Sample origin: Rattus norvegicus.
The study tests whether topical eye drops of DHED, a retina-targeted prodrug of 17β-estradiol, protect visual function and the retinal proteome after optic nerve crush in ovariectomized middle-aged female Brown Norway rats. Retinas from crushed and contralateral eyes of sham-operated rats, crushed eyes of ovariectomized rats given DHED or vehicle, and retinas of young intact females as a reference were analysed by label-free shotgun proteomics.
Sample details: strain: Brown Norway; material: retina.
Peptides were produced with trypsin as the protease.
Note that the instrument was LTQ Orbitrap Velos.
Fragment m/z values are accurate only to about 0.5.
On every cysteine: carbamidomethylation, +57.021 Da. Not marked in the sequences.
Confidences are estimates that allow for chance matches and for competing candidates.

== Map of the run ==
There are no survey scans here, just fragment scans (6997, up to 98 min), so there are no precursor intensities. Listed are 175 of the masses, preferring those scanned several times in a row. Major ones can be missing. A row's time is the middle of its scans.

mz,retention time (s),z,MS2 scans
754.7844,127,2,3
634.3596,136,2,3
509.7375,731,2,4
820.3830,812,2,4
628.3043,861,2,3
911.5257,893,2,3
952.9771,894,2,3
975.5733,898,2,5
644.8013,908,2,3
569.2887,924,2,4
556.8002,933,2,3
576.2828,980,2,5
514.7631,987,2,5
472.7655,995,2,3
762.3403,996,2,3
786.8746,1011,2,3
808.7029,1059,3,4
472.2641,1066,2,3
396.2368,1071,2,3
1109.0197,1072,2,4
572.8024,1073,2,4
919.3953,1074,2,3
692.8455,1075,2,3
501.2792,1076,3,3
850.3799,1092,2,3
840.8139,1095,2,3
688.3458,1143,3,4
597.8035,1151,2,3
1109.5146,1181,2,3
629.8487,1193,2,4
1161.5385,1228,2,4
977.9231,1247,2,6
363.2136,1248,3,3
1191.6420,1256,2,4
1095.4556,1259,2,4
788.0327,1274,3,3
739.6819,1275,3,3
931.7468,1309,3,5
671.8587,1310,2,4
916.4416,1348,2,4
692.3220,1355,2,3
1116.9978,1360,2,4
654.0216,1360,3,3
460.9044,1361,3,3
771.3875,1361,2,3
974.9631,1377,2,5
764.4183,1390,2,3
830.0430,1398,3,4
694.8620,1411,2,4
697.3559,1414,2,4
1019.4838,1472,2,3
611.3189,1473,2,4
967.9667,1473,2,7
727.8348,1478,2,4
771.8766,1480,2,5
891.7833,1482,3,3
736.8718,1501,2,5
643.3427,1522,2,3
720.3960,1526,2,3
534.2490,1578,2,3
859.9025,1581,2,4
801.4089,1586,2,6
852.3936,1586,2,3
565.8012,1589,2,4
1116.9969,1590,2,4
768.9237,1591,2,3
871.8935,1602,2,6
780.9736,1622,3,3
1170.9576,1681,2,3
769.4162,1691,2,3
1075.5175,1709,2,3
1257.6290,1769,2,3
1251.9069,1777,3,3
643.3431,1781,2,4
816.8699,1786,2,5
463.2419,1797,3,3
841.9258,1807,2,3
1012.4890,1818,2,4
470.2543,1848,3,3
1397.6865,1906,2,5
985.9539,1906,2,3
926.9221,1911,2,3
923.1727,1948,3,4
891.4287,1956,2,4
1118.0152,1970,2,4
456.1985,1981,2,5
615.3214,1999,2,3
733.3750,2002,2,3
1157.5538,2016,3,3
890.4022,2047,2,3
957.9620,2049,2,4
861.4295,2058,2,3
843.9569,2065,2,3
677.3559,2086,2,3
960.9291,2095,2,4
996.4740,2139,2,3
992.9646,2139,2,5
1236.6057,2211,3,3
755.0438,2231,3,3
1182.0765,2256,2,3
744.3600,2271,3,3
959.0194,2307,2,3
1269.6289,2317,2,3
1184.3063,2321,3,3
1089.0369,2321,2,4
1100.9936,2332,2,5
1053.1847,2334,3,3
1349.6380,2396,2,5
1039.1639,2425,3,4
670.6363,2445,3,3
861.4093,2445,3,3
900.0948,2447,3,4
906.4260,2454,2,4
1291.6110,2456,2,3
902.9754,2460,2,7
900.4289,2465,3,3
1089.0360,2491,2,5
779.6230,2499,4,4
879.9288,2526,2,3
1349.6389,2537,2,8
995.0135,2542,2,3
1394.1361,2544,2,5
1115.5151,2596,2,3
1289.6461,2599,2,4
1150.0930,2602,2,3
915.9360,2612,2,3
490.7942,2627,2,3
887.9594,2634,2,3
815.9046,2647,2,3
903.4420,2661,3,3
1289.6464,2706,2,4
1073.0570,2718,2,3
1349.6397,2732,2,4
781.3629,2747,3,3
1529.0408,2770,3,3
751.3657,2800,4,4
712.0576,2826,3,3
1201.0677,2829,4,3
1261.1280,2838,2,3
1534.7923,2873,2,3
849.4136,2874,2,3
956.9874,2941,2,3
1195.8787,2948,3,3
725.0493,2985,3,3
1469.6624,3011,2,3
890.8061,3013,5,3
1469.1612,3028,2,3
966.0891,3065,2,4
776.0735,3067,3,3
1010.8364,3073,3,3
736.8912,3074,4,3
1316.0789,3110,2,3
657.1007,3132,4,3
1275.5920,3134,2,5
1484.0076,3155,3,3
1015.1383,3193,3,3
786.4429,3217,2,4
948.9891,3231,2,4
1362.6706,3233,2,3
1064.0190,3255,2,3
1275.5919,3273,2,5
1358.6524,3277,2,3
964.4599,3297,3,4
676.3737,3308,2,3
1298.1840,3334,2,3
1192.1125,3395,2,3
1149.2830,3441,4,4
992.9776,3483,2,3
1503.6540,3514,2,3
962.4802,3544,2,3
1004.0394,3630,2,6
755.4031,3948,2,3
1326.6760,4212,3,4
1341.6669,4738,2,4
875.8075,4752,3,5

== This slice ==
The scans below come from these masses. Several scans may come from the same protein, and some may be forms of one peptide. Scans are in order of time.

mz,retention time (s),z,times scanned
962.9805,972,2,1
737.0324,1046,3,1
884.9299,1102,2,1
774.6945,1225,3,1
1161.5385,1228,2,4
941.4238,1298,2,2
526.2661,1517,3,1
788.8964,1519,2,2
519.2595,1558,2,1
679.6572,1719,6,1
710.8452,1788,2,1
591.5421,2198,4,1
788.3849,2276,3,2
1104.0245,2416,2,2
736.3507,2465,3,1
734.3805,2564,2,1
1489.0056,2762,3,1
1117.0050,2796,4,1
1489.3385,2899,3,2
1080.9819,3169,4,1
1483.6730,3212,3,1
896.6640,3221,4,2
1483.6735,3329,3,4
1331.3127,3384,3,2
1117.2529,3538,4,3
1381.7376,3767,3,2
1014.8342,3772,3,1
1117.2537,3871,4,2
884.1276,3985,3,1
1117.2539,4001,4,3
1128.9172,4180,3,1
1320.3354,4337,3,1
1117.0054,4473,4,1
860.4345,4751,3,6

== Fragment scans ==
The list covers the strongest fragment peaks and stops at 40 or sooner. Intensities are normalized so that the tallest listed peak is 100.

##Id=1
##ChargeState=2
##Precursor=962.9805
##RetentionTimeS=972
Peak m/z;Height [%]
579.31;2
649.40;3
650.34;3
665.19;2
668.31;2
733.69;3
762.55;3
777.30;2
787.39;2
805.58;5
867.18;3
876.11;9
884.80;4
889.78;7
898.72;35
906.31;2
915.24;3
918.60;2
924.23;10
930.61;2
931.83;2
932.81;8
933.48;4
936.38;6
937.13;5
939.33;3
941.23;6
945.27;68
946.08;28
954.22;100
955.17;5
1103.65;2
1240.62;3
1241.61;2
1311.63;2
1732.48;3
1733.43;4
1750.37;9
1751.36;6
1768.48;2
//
Candidate: EWGSHAHTFQVQSVRR [firm]
Ions assigned:
579.31 b5-H2O
650.34 b6-H2O
668.31 b6
733.69 y12^2
777.30 a7
787.39 b7-H2O
876.11 b15^2
898.72 y15^2
906.31 b8
954.22 precursor-H2O^2
1103.65 y9-NH3
1240.62 y10-NH3
1241.61 y10-NH3 iso1
1311.63 y11-NH3

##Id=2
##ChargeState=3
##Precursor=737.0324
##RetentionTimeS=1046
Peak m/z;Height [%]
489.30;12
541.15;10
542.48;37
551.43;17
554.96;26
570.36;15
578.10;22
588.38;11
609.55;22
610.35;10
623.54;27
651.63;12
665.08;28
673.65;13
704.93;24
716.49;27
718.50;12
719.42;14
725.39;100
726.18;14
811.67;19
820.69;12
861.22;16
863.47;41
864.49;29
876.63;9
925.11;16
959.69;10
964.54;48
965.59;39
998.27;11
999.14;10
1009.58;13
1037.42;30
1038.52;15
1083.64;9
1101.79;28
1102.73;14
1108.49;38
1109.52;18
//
Candidate: HFREWGSHAHTFQVQSVR [firm]
Ions assigned:
489.30 y4
551.43 y9^2
554.96 b9^2
570.36 b4 or y5-H2O
588.38 y5
623.54 b10^2
716.49 y6
811.67 b13^2 or y14-H2O^2
820.69 y14^2
861.22 b14^2
863.47 y7
864.49 y7 iso1
925.11 b15^2
959.69 b16-H2O^2
964.54 y8
1037.42 b8
1038.52 b8 iso1
1101.79 y9
1102.73 y9 iso1
1108.49 b9
1109.52 b9 iso1

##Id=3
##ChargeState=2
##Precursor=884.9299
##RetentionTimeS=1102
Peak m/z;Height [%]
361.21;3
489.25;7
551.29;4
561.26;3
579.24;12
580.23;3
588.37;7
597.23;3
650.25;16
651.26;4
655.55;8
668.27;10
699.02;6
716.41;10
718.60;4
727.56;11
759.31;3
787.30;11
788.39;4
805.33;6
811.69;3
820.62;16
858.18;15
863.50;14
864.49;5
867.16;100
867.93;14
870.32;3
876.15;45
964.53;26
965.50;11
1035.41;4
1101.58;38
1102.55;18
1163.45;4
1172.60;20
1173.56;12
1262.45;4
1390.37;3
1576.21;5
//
Relative to scan 1, this peptide measures about 156.10 Da lighter. Shared peaks include that scan's b6. Moved by the same mass, divided by the ion's charge: that scan's y12^2 to 655.55 (y11^2 here), y15^2 to 820.62 (y14^2 here).
Candidate: EWGSHAHTFQVQSVR [firm]
Ions assigned:
361.21 y3
489.25 y4
551.29 y9^2
579.24 b5-H2O
588.37 y5
597.23 b5
650.25 b6-H2O
655.55 y11^2
668.27 b6
699.02 y12^2
716.41 y6
718.60 y13-H2O^2
727.56 y13^2
787.30 b7-H2O
788.39 b7-H2O iso1
805.33 b7
820.62 y14^2
863.50 y7
864.49 y7 iso1
876.15 precursor-H2O^2
964.53 y8
965.50 y8 iso1
1035.41 b9-H2O
1101.58 y9
1102.55 y9 iso1
1163.45 b10-H2O
1172.60 y10
1173.56 y10 iso1
1262.45 b11-H2O

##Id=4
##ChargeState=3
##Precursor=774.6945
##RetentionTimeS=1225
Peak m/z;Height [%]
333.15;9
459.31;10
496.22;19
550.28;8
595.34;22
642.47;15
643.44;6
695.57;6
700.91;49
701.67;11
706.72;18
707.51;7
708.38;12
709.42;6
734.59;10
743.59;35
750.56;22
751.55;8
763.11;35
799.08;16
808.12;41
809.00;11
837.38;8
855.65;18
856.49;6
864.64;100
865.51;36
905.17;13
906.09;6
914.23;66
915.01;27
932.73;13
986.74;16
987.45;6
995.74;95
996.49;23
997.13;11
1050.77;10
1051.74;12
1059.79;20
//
Candidate: GFQYVLESDHHSGDYKHFR [firm]
Ions assigned:
333.15 b3
459.31 y3
496.22 b4
595.34 b5
642.47 y10^2
700.91 b12^2
706.72 y17^3
708.38 b6
709.42 b6 iso1
734.59 y12-H2O^2
743.59 y12^2
750.56 y5
751.55 y5 iso1
799.08 y13-H2O^2
808.12 y13^2
837.38 b7
855.65 y14-H2O^2
864.64 y14^2
865.51 y6
905.17 y15-H2O^2
914.23 y15^2
932.73 b16^2
986.74 y16-H2O^2
995.74 y16^2
1050.77 y17-H2O^2
1059.79 y17^2

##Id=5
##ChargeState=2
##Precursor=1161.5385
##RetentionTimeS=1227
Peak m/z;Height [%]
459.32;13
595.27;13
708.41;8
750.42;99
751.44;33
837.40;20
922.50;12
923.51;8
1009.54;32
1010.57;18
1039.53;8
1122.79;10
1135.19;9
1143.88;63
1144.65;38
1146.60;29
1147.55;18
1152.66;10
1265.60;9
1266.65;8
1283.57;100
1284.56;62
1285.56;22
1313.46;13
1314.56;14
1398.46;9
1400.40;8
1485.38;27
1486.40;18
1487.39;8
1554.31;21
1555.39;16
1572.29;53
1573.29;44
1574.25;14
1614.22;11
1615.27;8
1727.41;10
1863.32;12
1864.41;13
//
The same neutral mass as scan 4, at another charge and at about the same time. The peaks in common include scan 4's b5, b6, b7, y3 and y5.
Candidate: GFQYVLESDHHSGDYKHFR [firm]
Ions assigned:
459.32 y3
595.27 b5
708.41 b6
750.42 y5
751.44 y5 iso1
837.40 b7
922.50 y7
923.51 y7 iso1
1009.54 y8
1010.57 y8 iso1
1039.53 b9
1146.60 y9
1147.55 y9 iso1
1152.66 precursor-H2O^2
1265.60 y10-H2O
1283.57 y10
1284.56 y10 iso1
1313.46 b11
1314.56 b11 iso1
1398.46 y11
1400.40 b12
1485.38 y12
1486.40 y12 iso1

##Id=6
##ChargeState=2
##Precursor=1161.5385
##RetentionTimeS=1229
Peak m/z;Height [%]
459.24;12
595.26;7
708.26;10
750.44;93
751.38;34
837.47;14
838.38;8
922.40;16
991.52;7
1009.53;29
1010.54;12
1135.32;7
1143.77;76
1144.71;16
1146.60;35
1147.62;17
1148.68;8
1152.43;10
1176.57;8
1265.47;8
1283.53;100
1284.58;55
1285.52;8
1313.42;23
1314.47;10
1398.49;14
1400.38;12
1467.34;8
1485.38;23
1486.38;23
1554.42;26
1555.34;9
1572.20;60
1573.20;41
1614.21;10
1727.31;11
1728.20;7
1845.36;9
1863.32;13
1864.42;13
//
Same precursor as scan 5 and at about the same time. Shared peaks include that scan's y3, y5, y7, y8, y9, y10, y11 and y12.
Candidate: GFQYVLESDHHSGDYKHFR [firm]
Ions assigned:
459.24 y3
595.26 b5
708.26 b6
750.44 y5
751.38 y5 iso1
837.47 b7
838.38 b7 iso1
922.40 y7
991.52 y8-H2O
1009.53 y8
1010.54 y8 iso1
1146.60 y9
1147.62 y9 iso1
1152.43 precursor-H2O^2
1176.57 b10
1265.47 y10-H2O
1283.53 y10
1284.58 y10 iso1
1313.42 b11
1314.47 b11 iso1
1398.49 y11
1400.38 b12
1467.34 y12-H2O
1485.38 y12
1486.38 y12 iso1
1554.42 b14-H2O
1555.34 b14-H2O iso1

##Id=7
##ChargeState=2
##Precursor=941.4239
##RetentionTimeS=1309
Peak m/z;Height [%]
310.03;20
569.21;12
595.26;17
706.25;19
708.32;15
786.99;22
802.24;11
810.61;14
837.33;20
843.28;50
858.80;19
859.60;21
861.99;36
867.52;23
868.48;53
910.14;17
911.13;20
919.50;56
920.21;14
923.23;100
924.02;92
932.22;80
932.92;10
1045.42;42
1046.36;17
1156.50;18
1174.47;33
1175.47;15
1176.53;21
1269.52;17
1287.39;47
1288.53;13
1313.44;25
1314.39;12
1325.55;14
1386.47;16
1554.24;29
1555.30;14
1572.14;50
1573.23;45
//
Against scan 4, this peptide measures about 440.23 Da lighter. Recurring here: scan 4's b5, b6 and b7. Moved by the same mass: scan 4's y5 to 310.03 (y2 here).
Candidate: GFQYVLESDHHSGDYK [firm]
Ions assigned:
310.03 y2
569.21 y5
595.26 b5
706.25 y6
708.32 b6
786.99 b14^2
837.33 b7
843.28 y7
868.48 b15^2
932.22 precursor-H2O^2
1045.42 y9
1046.36 y9 iso1
1156.50 y10-H2O
1174.47 y10
1175.47 y10 iso1
1176.53 b10
1269.52 y11-H2O
1287.39 y11
1288.53 y11 iso1
1313.44 b11
1314.39 b11 iso1
1386.47 y12

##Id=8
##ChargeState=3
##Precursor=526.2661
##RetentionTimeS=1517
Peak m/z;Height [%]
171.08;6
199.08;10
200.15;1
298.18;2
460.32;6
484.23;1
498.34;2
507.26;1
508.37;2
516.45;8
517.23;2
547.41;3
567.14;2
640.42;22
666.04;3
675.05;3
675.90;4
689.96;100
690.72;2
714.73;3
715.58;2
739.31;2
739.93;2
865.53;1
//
Candidate: VVVWDEEGFQGRR [good]
Ions assigned:
171.08 a2
199.08 b2
298.18 b3
460.32 y11^3
484.23 b4
516.45 y4
547.41 y9^2
640.42 y10^2
689.96 y11^2
739.31 y12^2

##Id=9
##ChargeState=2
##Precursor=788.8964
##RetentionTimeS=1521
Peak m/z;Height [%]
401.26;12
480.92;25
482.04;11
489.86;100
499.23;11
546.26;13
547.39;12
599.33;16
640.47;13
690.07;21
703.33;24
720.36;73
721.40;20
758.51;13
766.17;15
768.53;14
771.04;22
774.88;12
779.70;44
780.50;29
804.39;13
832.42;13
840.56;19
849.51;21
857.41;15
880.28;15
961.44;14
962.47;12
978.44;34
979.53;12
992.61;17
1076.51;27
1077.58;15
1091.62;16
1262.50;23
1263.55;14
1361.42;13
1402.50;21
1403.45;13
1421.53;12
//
Candidate: VVVWDEEGFQGRR [firm]
Ions assigned:
480.92 y8-H2O^2
489.86 y8^2
499.23 y4-NH3
599.33 b5
640.47 y10^2
690.07 y11^2
703.33 y6-NH3
720.36 y6
721.40 y6 iso1
779.70 precursor-H2O^2
832.42 y7-NH3
849.51 y7
857.41 b7
961.44 y8-NH3
978.44 y8
979.53 y8 iso1
1076.51 y9-NH3
1077.58 y9-NH3 iso1
1262.50 y10-NH3
1263.55 y10-NH3 iso1

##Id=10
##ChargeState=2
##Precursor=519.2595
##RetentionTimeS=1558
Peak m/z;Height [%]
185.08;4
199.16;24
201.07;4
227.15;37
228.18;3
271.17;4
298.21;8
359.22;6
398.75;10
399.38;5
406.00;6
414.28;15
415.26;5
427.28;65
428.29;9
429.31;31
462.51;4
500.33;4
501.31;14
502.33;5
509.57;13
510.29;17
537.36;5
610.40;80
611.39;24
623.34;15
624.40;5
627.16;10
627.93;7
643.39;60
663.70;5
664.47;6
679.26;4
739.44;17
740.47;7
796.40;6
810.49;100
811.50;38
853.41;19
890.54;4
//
Candidate: NLADSPQHR [good]
Ions assigned:
271.17 a3
406.00 y7^2
414.28 b4
415.26 b4 iso1
462.51 y8^2
501.31 b5
502.33 b5 iso1
510.29 precursor-H2O^2
537.36 y4
739.44 y6
740.47 y6 iso1
810.49 y7
811.50 y7 iso1

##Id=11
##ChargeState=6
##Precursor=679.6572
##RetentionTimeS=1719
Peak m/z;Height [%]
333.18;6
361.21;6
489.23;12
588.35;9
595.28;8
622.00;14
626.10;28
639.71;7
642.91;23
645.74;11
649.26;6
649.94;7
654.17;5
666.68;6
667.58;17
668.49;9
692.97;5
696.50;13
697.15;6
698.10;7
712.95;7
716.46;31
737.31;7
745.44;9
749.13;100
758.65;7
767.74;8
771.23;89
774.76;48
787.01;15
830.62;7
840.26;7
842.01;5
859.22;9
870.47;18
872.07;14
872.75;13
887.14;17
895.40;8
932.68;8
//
Candidate: GFQYVLESDHHSGDYKHFREWGSHAHTFQVQSVR at M+1 [good]
Ions assigned:
333.18 b3
361.21 y3
489.23 y4
588.35 y5
595.28 b5
716.46 y6
787.01 b14^2
872.75 y21^3

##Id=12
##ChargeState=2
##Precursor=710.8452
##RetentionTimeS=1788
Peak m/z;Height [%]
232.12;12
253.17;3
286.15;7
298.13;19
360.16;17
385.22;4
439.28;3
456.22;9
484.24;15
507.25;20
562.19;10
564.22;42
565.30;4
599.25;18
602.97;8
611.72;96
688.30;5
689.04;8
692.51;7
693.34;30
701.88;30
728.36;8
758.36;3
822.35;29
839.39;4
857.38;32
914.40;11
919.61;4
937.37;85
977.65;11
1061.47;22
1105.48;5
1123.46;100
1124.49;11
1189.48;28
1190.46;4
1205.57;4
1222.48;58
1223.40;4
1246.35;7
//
Against scan 8, the neutral mass is about 156.10 Da lighter. Recurring here: that scan's b3 and b4. Shifted by that mass, divided by the ion's charge: that scan's y4 to 360.16 (y3 here), y10^2 to 562.19 (y9^2 here), y11^2 to 611.72 (y10^2 here).
Candidate: VVVWDEEGFQGR [firm]
Ions assigned:
232.12 y2
298.13 b3
360.16 y3
456.22 a4
484.24 b4
507.25 y4
562.19 y9^2
564.22 y5
565.30 y5 iso1
599.25 b5
611.72 y10^2
693.34 y6
701.88 precursor-H2O^2
728.36 b6
822.35 y7
839.39 b7-H2O
857.38 b7
914.40 b8
937.37 y8
1061.47 b9
1105.48 y9-H2O
1123.46 y9
1124.49 y9 iso1
1189.48 b10
1190.46 b10 iso1
1205.57 y10-NH3
1222.48 y10
1223.40 y10 iso1

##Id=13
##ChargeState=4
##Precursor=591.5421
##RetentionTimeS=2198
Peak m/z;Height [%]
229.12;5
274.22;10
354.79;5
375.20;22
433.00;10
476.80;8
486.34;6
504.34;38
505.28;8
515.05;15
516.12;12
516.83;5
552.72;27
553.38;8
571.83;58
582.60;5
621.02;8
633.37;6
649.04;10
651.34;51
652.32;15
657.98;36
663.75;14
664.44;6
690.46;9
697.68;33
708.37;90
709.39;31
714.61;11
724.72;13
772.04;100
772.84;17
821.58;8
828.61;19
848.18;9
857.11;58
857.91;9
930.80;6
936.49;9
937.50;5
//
Candidate: RHEFTAECPSVLDLGFETVR [good]
Ions assigned:
274.22 y2
354.79 y6^2
375.20 y3
476.80 b12^3
486.34 y4-H2O
504.34 y4
505.28 y4 iso1
515.05 b13^3
552.72 b14^3
553.38 b4-NH3
571.83 b15^3
633.37 y5-H2O
649.04 b11-H2O^2
651.34 y5
652.32 y5 iso1
657.98 b11^2
663.75 b17^3
697.68 b18^3
708.37 y6
709.39 y6 iso1
714.61 b12^2
772.04 b13^2
821.58 y7
828.61 b14^2
857.11 b15^2
936.49 y8
937.50 y8 iso1

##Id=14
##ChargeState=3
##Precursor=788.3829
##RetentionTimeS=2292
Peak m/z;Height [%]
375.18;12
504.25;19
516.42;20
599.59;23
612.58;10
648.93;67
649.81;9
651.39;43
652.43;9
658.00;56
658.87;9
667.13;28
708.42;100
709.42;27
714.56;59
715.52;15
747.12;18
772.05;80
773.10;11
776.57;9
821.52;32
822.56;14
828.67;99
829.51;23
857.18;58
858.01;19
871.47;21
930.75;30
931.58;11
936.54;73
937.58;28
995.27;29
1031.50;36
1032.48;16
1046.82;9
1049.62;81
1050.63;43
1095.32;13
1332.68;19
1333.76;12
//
Same neutral mass as scan 13, in a different charge state, but 2 min later. Recurring here: that scan's b14^2, b15^2, y3, y4, y5, y6, y7 and y8.
Candidate: RHEFTAECPSVLDLGFETVR [firm]
Ions assigned:
375.18 y3
504.25 y4
516.42 b8^2
648.93 b11-H2O^2
651.39 y5
652.43 y5 iso1
658.00 b11^2
667.13 y12^2
708.42 y6
709.42 y6 iso1
714.56 b12^2
747.12 y13^2
772.05 b13^2
821.52 y7
822.56 y7 iso1
828.67 b14^2
857.18 b15^2
871.47 b7
930.75 b16^2
936.54 y8
937.58 y8 iso1
995.27 b17^2
1031.50 b8
1032.48 b8 iso1
1049.62 y9
1050.63 y9 iso1
1095.32 b19^2 or y19-H2O^2
1332.68 y12
1333.76 y12 iso1

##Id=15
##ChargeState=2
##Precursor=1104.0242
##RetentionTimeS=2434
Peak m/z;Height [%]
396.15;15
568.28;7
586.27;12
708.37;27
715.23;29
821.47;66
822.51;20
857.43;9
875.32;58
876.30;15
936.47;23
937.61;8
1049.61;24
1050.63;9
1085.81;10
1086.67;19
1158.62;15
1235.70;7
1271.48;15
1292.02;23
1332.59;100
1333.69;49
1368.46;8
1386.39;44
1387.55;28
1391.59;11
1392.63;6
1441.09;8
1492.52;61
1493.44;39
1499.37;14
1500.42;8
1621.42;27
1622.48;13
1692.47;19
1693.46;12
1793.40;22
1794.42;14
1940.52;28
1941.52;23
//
Relative to scan 14, the neutral mass is about 156.09 Da lighter. Recurring here: that scan's y6, y7, y8, y9 and y12. Shifted by that mass: that scan's b7 to 715.23 (b6 here), b8 to 875.32 (b7 here).
Candidate: HEFTAECPSVLDLGFETVR [firm]
Ions assigned:
396.15 b3-H2O
568.28 b5-H2O
586.27 b5
708.37 y6
715.23 b6
821.47 y7
822.51 y7 iso1
857.43 b7-H2O
875.32 b7
876.30 b7 iso1
936.47 y8
937.61 y8 iso1
1049.61 y9
1050.63 y9 iso1
1158.62 b10
1235.70 y11
1271.48 b11
1332.59 y12
1333.69 y12 iso1
1368.46 b12-H2O
1386.39 b12
1387.55 b12 iso1
1492.52 y13
1493.44 y13 iso1
1499.37 b13
1500.42 b13 iso1
1621.42 y14
1622.48 y14 iso1
1692.47 y15
1693.46 y15 iso1

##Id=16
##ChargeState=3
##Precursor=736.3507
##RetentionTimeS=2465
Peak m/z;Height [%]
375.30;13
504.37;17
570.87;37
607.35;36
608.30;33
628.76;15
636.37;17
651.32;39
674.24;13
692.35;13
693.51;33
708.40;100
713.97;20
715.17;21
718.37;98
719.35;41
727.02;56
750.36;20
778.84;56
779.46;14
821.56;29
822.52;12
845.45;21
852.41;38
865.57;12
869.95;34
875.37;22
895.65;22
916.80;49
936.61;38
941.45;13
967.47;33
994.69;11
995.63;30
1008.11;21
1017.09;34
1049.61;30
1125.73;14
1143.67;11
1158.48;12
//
Same neutral mass as scan 15, at another charge. Shared peaks include scan 15's b6, b7, b10, y6, y7, y8 and y9.
Candidate: HEFTAECPSVLDLGFETVR [firm]
Ions assigned:
375.30 y3
504.37 y4
570.87 b10-H2O^2
636.37 b11^2
651.32 y5
708.40 y6
715.17 b6
750.36 b13^2
778.84 b14^2
821.56 y7
822.52 y7 iso1
852.41 b15^2
875.37 b7
916.80 b16^2
936.61 y8
967.47 b17^2
1008.11 b18-H2O^2
1017.09 b18^2
1049.61 y9
1158.48 b10

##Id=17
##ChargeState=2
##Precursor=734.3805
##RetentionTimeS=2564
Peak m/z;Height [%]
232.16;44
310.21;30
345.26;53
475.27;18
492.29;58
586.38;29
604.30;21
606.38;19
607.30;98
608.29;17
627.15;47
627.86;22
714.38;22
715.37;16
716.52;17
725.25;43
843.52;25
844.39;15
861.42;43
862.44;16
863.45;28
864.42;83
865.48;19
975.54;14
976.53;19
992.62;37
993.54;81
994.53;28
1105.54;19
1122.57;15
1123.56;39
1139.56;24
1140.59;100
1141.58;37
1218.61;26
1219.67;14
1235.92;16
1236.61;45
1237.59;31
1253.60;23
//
Candidate: LTIFEQEN(+0.98)FLGR [good]; or LTIFEQ(+0.98)ENFLGR [speculative]
Ions assigned (best match):
232.16 y2
310.21 b3-H2O
345.26 y3
475.27 b4
492.29 y4
586.38 b5-H2O
604.30 b5
607.30 y5
608.29 y5 iso1
627.15 y10^2
714.38 b6-H2O
725.25 precursor-H2O^2
843.52 b7-H2O
861.42 b7
862.44 b7 iso1
864.42 y7
865.48 y7 iso1
975.54 y8-H2O
976.53 b8
993.54 y8
994.53 y8 iso1
1105.54 b9-H2O
1122.57 y9-H2O
1123.56 b9
1140.59 y9
1141.58 y9 iso1
1218.61 b10-H2O
1219.67 b10-H2O iso1
1236.61 b10
1237.59 b10 iso1
1253.60 y10

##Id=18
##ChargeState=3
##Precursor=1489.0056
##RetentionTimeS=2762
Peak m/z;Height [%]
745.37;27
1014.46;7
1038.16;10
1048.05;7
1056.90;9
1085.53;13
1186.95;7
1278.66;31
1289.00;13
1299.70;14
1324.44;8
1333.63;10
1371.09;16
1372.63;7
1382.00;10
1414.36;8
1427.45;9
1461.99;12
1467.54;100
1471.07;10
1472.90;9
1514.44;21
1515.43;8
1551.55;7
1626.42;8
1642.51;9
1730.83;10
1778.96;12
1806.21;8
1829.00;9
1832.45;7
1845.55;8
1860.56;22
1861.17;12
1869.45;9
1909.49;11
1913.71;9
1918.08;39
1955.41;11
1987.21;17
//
Candidate: KGELSDDYPSLQAM(+15.99)GWDGTEVGSFHVQSGAWVCSQFPGYR [good]
Ions assigned:
745.37 b7
1014.46 y8
1048.05 y18-H2O^2
1056.90 y18^2
1085.53 y19^2
1186.95 y32^3
1278.66 y23^2
1299.70 y10
1333.63 b12
1427.45 y38^3 or y12
1467.54 b27-H2O^2 or b27-NH3^2
1514.44 y13
1515.43 y13 iso1
1551.55 b14
1642.51 y14
1730.83 y31^2
1806.21 b33^2
1861.17 y33^2
1913.71 b35^2
1918.08 y34^2
1987.21 b36^2

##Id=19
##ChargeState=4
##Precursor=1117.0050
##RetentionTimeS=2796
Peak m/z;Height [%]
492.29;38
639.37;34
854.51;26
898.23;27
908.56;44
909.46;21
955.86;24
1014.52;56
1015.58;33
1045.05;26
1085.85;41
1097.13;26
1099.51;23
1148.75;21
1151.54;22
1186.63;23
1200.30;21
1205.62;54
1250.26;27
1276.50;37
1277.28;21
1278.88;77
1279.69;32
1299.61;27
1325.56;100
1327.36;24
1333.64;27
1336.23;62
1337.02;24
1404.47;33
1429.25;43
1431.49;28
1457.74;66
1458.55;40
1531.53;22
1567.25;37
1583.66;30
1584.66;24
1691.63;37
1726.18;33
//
The same neutral mass as scan 18, in a different charge state. Shared peaks include scan 18's b12, y8, y10, y23^2 and y32^3.
Candidate: KGELSDDYPSLQAM(+15.99)GWDGTEVGSFHVQSGAWVCSQFPGYR [good]
Ions assigned:
492.29 y4
639.37 y5
854.51 y7
898.23 b16^2
908.56 b8
909.46 b8 iso1
955.86 b17^2
1014.52 y8
1015.58 y8 iso1
1045.05 y28^3
1148.75 b21^2
1151.54 b32^3
1186.63 y32^3
1205.62 b11
1250.26 y22^2
1276.50 b35^3
1278.88 y23^2
1299.61 y10
1325.56 b36^3
1327.36 y24-H2O^2
1333.64 b12
1336.23 y24^2
1429.25 y25^2
1457.74 y26^2
1531.53 y27^2
1583.66 b30^2
1726.18 b32^2

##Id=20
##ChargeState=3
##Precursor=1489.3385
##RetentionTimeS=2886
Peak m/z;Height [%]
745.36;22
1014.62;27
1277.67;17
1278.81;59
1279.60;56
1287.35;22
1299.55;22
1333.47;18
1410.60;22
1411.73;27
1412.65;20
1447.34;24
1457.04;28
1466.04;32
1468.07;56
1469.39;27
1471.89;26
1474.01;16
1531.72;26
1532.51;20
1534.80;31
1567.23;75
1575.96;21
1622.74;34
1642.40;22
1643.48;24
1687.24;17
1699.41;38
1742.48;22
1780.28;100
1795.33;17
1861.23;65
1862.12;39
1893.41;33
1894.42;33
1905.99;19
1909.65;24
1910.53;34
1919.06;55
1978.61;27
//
Candidate: KGELSDDYPSLQAM(+15.99)GWDGTEVGSFHVQSGAWVCSQFPGYR at M+1 [tentative]; or KGELSDDYPSLQAM(+15.99)GWDGTEVGSFHVQ(+0.98)SGAWVCSQFPGYR [speculative]
Ions assigned (best match):
745.36 b7
1014.62 y8
1278.81 y23^2
1299.55 y10
1333.47 b12
1410.60 y12-NH3
1687.24 y30^2
1861.23 y33^2
1909.65 b17 or y34-H2O^2
1978.61 b36-H2O^2

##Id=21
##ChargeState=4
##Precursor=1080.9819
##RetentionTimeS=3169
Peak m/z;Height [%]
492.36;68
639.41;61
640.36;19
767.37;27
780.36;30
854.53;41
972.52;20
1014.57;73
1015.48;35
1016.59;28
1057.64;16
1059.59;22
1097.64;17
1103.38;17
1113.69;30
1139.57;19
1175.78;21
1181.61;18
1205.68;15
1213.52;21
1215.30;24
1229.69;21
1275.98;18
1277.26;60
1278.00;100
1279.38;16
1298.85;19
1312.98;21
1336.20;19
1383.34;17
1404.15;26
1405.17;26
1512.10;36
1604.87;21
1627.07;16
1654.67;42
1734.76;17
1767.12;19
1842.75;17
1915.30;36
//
Compared with scan 19, the neutral mass is about 144.09 Da lighter. Shared peaks include that scan's y4, y5, y7, y8 and y24^2. Shifted by that mass, divided by the ion's charge: scan 19's b30^2 to 1512.10 (b29^2 here).
Candidate: GELSDDYPSLQAMGWDGTEVGSFHVQSGAWVCSQFPGYR [good]
Ions assigned:
492.36 y4
639.41 y5
640.36 y5 iso1
767.37 y6
780.36 b7
854.53 y7
972.52 y26^3
1014.57 y8
1015.48 y8 iso1
1059.59 b10-H2O
1113.69 y9
1139.57 b22-H2O^2
1181.61 y32^3
1205.68 b11
1336.20 y24^2
1404.15 b26^2
1512.10 b29^2
1604.87 b30^2
1654.67 b31^2
1915.30 b35^2

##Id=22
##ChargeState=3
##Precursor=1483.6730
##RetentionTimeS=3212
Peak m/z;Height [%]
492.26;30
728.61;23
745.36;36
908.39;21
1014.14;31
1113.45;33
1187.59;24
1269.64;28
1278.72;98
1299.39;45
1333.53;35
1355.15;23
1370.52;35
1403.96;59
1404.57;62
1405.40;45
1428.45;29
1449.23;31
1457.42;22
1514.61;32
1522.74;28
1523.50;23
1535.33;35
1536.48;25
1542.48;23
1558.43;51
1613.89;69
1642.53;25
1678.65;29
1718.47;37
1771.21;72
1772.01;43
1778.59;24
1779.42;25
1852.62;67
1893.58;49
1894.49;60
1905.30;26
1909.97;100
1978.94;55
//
Against scan 19, the neutral mass is about 15.99 Da lighter. Shared peaks include scan 19's b8, b12, y4, y8, y10, y23^2 and y26^2. Shifted by that mass, divided by the ion's charge: scan 19's b32^2 to 1718.47.
Candidate: KGELSDDYPSLQAMGWDGTEVGSFHVQSGAWVCSQFPGYR [good]
Ions assigned:
492.26 y4
745.36 b7
908.39 b8
1014.14 y8
1113.45 y9
1187.59 b11-H2O
1269.64 y23-H2O^2
1278.72 y23^2
1299.39 y10
1333.53 b12
1370.52 y11
1403.96 b26^2
1404.57 b13
1405.40 b13 iso1
1457.42 y26^2
1514.61 y13
1558.43 y28^2
1642.53 y14
1718.47 b32^2
1771.21 y32^2
1778.59 b16
1779.42 b16 iso1
1852.62 y33^2
1893.58 b17
1894.49 b17 iso1
1909.97 y34^2

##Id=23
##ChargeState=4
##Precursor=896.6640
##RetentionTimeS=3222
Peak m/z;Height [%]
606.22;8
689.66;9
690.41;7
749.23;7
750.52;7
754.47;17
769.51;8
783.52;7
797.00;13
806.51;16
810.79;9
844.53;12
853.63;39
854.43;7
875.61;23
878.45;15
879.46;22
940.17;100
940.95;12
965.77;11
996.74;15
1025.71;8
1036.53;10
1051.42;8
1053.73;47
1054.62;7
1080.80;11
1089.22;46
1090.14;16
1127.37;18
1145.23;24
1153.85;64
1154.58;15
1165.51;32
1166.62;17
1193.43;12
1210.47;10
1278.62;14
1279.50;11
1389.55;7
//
Candidate: KADYQTVDDEIEANIEEIEANEEDIGDGFRR [firm]
Ions assigned:
606.22 b5
754.47 y13^2
769.51 y20^3
797.00 b14^2
806.51 b7
853.63 b15^2
875.61 y15^2
940.17 y16^2
996.74 y17^2
1036.53 b9
1053.73 y18^2
1089.22 y19^2
1153.85 y20^2
1165.51 b10
1166.62 b10 iso1
1193.43 y10
1210.47 y21^2
1278.62 b11
1279.50 b11 iso1

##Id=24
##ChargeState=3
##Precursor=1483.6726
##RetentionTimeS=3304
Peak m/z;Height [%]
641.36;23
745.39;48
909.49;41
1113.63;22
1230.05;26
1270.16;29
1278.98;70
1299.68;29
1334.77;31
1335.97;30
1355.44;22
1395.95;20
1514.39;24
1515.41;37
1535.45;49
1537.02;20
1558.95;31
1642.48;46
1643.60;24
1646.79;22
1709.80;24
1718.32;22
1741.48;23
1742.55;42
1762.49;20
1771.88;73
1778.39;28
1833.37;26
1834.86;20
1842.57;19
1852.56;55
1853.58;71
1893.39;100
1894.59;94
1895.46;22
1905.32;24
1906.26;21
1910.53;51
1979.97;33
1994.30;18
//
The same precursor as scan 22, but 2 min later. Shared peaks include that scan's b16, b17, b32^2, y13, y14, y23^2 and y33^2.
Candidate: KGELSDDYPSLQAMGWDGTEVGSFHVQSGAWVCSQFPGYR [good]
Ions assigned:
1278.98 y23^2
1514.39 y13
1535.45 b14
1558.95 y28^2
1642.48 y14
1643.60 y14 iso1
1718.32 b32^2
1741.48 y15
1762.49 y32-H2O^2 or y32-NH3^2
1778.39 b16
1852.56 y33^2
1893.39 b17
1910.53 y34^2

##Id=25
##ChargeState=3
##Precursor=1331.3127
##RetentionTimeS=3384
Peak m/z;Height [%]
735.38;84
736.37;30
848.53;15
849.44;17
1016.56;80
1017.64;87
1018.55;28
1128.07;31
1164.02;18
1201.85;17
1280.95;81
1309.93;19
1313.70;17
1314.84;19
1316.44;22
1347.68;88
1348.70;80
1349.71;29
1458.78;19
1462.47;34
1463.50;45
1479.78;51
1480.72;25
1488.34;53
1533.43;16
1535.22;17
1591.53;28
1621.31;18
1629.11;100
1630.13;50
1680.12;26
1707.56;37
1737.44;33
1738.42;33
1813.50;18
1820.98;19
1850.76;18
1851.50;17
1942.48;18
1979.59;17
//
Candidate: YLNQDYETLRNECLEAGALFQDPSFPALPSSLGFK at M+1 [fair]
Ions assigned:
735.38 y7
736.37 y7 iso1
848.53 y8
1016.56 y10
1313.70 b22-H2O^2
1347.68 y13
1348.70 y13 iso1
1488.34 b25^2
1533.43 y28^2
1629.11 b28^2
1820.98 b32^2

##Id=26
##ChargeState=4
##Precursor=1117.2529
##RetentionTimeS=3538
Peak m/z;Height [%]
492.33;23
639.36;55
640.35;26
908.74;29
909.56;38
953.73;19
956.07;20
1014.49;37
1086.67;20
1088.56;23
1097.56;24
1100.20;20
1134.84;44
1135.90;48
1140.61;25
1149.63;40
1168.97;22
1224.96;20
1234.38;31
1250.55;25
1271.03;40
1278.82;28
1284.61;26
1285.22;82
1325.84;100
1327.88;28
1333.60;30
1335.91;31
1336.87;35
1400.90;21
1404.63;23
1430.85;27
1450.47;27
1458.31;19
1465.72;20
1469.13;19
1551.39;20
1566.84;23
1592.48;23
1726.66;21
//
Candidate: KGELSDDYPSLQAM(+15.99)GWDGTEVGSFHVQSGAWVCSQFPGYR at M+1 [fair]
Ions assigned:
492.33 y4
639.36 y5
640.35 y5 iso1
1014.49 y8
1134.84 y20^2
1250.55 y22^2
1278.82 y23^2
1285.22 b24-H2O^2
1333.60 b12
1335.91 y24^2
1404.63 b13
1566.84 y28^2
1726.66 b32^2

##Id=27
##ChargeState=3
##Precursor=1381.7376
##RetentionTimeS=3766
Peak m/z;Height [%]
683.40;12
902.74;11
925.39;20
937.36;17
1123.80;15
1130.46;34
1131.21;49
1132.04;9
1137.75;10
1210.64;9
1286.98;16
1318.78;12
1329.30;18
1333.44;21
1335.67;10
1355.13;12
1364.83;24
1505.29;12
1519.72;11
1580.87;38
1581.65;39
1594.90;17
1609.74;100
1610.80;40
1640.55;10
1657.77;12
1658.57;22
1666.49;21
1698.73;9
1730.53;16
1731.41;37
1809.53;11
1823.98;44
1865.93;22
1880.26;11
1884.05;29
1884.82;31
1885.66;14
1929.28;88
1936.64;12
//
Candidate: TGKPLSVELGPGIMGAIFDGIQ(+0.98)RPLSDISSQTQSIYIPR [fair]
Ions assigned:
683.40 b7
925.39 b9
1130.46 y20^2
1329.30 y37^3
1519.72 b30^2
1594.90 y14
1609.74 y30^2
1666.49 y31^2
1698.73 b33^2
1823.98 y34^2
1865.93 b19-H2O
1880.26 b36^2
1884.05 b19
1929.28 y36^2
1936.64 b37^2

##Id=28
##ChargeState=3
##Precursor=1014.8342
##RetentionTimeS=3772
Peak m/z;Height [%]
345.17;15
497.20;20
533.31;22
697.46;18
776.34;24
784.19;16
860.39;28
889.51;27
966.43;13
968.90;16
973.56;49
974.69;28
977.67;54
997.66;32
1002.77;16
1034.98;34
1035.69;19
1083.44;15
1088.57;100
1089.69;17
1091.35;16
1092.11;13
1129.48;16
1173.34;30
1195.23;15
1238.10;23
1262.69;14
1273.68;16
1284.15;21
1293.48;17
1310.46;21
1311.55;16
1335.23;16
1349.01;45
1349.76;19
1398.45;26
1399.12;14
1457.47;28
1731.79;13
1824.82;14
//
Candidate: AQAILAEYLDPQGTLFCNFLDQGMVAR at M+1 [good]
Ions assigned:
345.17 y3
497.20 b5
533.31 y5
697.46 b7
776.34 y7
784.19 b15-H2O^2
860.39 b8
889.51 y8
968.90 y17-NH3^2 or y17-H2O^2
973.56 b9
974.69 b9 iso1
977.67 y17^2
1034.98 y18^2
1088.57 b10
1089.69 b10 iso1
1091.35 y19^2
1173.34 y20^2
1293.48 y11-NH3
1310.46 y11
1311.55 y11 iso1
1349.01 b24^2
1399.12 b25^2
1457.47 y12
1731.79 b16

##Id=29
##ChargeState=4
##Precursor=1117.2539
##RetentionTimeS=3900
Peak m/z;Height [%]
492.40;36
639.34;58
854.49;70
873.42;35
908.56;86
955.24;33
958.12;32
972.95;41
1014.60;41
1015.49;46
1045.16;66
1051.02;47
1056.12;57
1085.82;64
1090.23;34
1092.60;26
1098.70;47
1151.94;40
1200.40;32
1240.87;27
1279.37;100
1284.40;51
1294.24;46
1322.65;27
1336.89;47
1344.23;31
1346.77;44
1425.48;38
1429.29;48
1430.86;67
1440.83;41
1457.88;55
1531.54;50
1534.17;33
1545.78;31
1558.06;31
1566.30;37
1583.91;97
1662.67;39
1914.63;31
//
Candidate: KGELSDDYPSLQAM(+15.99)GWDGTEVGSFHVQSGAWVCSQFPGYR at M+1 [good]
Ions assigned:
492.40 y4
639.34 y5
854.49 y7
908.56 b8
1014.60 y8
1045.16 y28^3
1085.82 y19^2
1090.23 b20-H2O^2
1092.60 b10
1240.87 y33^3 or y22-H2O^2
1294.24 b24^2
1346.77 y36^3
1429.29 y25^2
1457.88 y26^2
1531.54 y27^2
1583.91 b30^2

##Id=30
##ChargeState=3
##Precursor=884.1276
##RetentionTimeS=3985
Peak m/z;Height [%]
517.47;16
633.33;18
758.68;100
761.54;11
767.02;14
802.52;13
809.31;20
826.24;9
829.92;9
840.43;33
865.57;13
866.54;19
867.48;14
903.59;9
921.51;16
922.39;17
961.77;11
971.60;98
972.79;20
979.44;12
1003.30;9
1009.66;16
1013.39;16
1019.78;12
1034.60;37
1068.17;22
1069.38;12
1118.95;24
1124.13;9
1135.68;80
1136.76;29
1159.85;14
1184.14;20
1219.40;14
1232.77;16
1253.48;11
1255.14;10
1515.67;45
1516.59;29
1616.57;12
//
Candidate: HEPIGVCGAITPWNFPLLMLAWK [firm]
Ions assigned:
517.47 y4
633.33 b6
758.68 y12^2
761.54 y6
767.02 b14^2
809.31 y13^2
840.43 b15^2
865.57 y14^2
903.59 b9-H2O
921.51 b9
971.60 y8
972.79 y8 iso1
1009.66 y17^2
1034.60 b10
1118.95 y9
1124.13 b20^2
1135.68 b11
1136.76 b11 iso1
1159.85 b21^2
1232.77 y10 or b12
1515.67 y12
1516.59 y12 iso1

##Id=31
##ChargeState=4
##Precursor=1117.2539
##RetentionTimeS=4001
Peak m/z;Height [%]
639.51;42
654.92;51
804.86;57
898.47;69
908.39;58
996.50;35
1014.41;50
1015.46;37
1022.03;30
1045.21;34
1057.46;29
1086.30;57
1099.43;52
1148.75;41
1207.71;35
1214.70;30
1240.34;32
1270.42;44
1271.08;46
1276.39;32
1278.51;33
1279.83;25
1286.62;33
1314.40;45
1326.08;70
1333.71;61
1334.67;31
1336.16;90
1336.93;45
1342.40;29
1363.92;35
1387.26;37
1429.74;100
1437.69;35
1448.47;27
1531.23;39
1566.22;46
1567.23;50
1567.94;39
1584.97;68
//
Candidate: KGELSDDYPSLQAM(+15.99)GWDGTEVGSFHVQSGAWVCSQFPGYR at M+1 [fair]
Ions assigned:
639.51 y5
804.86 b15^2
908.39 b8
1014.41 y8
1015.46 y8 iso1
1045.21 y28^3
1057.46 y18^2
1099.43 b20^2
1148.75 b21^2
1276.39 b35^3
1278.51 y23^2
1333.71 b12
1334.67 b12 iso1
1336.16 y24^2
1531.23 y27^2

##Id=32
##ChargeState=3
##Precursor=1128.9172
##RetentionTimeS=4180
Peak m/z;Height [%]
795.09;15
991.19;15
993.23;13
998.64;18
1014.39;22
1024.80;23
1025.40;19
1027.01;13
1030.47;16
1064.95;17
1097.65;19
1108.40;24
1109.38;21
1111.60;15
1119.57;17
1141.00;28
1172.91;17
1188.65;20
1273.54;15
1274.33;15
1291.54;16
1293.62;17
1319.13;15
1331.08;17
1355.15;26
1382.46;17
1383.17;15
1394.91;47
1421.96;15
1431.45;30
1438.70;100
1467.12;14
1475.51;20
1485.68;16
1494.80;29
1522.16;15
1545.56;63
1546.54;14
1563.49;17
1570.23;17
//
Candidate: YMTISGFQIEETIDRETSGNLENLLLAVVK at M+1 [speculative]; or YMTISGFQIEETIDRETSGN(+0.98)LENLLLAVVK [speculative]
Ions assigned (best match):
998.64 y9
1111.60 y10
1394.91 y25^2
1438.70 y26^2
1494.80 y27^2
1545.56 y28^2
1570.23 b28^2

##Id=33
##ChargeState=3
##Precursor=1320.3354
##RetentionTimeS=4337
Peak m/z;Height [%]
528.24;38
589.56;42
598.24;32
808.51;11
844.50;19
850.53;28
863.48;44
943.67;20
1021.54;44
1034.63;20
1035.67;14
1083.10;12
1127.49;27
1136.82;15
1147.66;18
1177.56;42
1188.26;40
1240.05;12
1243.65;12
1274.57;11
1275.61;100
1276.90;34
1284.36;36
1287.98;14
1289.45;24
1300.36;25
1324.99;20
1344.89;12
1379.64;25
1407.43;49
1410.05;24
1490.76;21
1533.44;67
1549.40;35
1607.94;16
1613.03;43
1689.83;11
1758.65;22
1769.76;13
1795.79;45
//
Candidate: LMDDLDRNKDQEVNFQEYVAFLGALALIYNEALK [tentative]
Ions assigned:
850.53 y7
1034.63 y9
1035.67 y9 iso1
1127.49 b18^2
1147.66 y10
1243.65 y22^2
1275.61 y12
1344.89 b11

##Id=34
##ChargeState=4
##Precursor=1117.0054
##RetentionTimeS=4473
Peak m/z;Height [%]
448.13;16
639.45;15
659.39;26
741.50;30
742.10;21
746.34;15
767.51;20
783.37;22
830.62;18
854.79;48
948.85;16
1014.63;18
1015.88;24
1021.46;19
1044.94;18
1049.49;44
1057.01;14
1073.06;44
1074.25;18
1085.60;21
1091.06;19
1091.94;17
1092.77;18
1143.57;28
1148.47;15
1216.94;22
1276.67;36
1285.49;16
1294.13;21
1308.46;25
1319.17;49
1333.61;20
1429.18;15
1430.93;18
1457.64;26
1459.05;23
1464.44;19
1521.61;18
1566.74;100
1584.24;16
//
Same precursor as scan 19, but 28 min later. Shared peaks include that scan's b12, b35^3, y5, y7, y8, y25^2 and y26^2.
Candidate: KGELSDDYPSLQAM(+15.99)GWDGTEVGSFHVQSGAWVCSQFPGYR [good]
Ions assigned:
639.45 y5
767.51 y6
854.79 y7
1014.63 y8
1021.46 y27^3
1085.60 y19^2
1092.77 b10
1148.47 b21^2 or y31-H2O^3
1276.67 b35^3
1285.49 b24-H2O^2
1294.13 b24^2
1333.61 b12
1429.18 y25^2
1457.64 y26^2
1566.74 y28^2

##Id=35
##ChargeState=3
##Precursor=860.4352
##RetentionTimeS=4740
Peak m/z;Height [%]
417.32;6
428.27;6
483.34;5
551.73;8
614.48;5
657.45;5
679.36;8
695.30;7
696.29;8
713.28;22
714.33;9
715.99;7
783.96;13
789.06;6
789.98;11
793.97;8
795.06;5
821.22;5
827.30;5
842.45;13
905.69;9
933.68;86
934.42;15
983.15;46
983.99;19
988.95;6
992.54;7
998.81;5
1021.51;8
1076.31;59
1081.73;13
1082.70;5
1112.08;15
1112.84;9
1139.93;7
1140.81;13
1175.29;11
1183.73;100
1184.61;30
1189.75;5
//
Candidate: no confident match

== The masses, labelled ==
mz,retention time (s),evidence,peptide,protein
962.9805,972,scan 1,EWGSHAHTFQVQSVRR,Cryba4
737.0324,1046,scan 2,HFREWGSHAHTFQVQSVR,Cryba4
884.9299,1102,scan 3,EWGSHAHTFQVQSVR,Cryba4
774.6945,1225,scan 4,GFQYVLESDHHSGDYKHFR,Cryba4
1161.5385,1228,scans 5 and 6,GFQYVLESDHHSGDYKHFR,Cryba4
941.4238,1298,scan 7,GFQYVLESDHHSGDYK,Cryba4
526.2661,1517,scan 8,VVVWDEEGFQGRR,Cryba4
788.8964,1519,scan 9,VVVWDEEGFQGRR,Cryba4
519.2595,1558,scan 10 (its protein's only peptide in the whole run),NLADSPQHR,Armc5 (rests on one peptide)
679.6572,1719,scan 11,GFQYVLESDHHSGDYKHFREWGSHAHTFQVQSVR at M+1,Cryba4
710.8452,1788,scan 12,VVVWDEEGFQGR,Cryba4
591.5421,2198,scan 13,RHEFTAECPSVLDLGFETVR,Cryba4
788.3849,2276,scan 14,RHEFTAECPSVLDLGFETVR,Cryba4
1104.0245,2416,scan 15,HEFTAECPSVLDLGFETVR,Cryba4
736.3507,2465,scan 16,HEFTAECPSVLDLGFETVR,Cryba4
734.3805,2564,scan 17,LTIFEQEN(+0.98)FLGR (site uncertain),Cryba4
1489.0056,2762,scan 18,KGELSDDYPSLQAM(+15.99)GWDGTEVGSFHVQSGAWVCSQFPGYR,Cryba4
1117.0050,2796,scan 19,KGELSDDYPSLQAM(+15.99)GWDGTEVGSFHVQSGAWVCSQFPGYR,Cryba4
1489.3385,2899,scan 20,KGELSDDYPSLQAM(+15.99)GWDGTEVGSFHVQSGAWVCSQFPGYR at M+1 (only a guess),"Cryba4, if the peptide is right"
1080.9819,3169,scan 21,GELSDDYPSLQAMGWDGTEVGSFHVQSGAWVCSQFPGYR,Cryba4
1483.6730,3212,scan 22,KGELSDDYPSLQAMGWDGTEVGSFHVQSGAWVCSQFPGYR,Cryba4
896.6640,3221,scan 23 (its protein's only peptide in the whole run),KADYQTVDDEIEANIEEIEANEEDIGDGFRR,Capn2 (rests on one peptide)
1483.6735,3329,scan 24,KGELSDDYPSLQAMGWDGTEVGSFHVQSGAWVCSQFPGYR,Cryba4
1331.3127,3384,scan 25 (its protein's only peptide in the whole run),YLNQDYETLRNECLEAGALFQDPSFPALPSSLGFK at M+1 (uncertain),"Capn2, if the peptide is right (rests on one peptide)"
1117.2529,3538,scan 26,KGELSDDYPSLQAM(+15.99)GWDGTEVGSFHVQSGAWVCSQFPGYR at M+1 (uncertain),"Cryba4, if the peptide is right"
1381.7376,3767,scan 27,TGKPLSVELGPGIMGAIFDGIQ(+0.98)RPLSDISSQTQSIYIPR (uncertain),"Atp6v1a, if the peptide is right"
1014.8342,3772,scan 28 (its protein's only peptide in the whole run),AQAILAEYLDPQGTLFCNFLDQGMVAR at M+1,Grk1 (rests on one peptide)
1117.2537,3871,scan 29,KGELSDDYPSLQAM(+15.99)GWDGTEVGSFHVQSGAWVCSQFPGYR at M+1,Cryba4
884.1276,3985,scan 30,HEPIGVCGAITPWNFPLLMLAWK,Aldh1a3
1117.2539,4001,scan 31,KGELSDDYPSLQAM(+15.99)GWDGTEVGSFHVQSGAWVCSQFPGYR at M+1 (uncertain),"Cryba4, if the peptide is right"
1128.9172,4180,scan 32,YMTISGFQIEETIDRETSGNLENLLLAVVK at M+1 (only a guess),"Anxa5, if the peptide is right"
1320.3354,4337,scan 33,LMDDLDRNKDQEVNFQEYVAFLGALALIYNEALK (uncertain),"S100a6, if the peptide is right"
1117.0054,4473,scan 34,KGELSDDYPSLQAM(+15.99)GWDGTEVGSFHVQSGAWVCSQFPGYR,Cryba4
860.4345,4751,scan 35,unlabelled,-

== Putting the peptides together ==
- Scans 1, 2, 3, 4, 5, 6, 7, 8, 9, 11, 12, 13, 14, 15, 16, 17, 18, 19, 21, 22, 24, 29 and 34: 13 peptides of Beta-crystallin A4 (Cryba4, P56374). These scans cover residues 14-45 and 107-193 of its 196 residues. Scans 20, 26 and 31 may belong here too.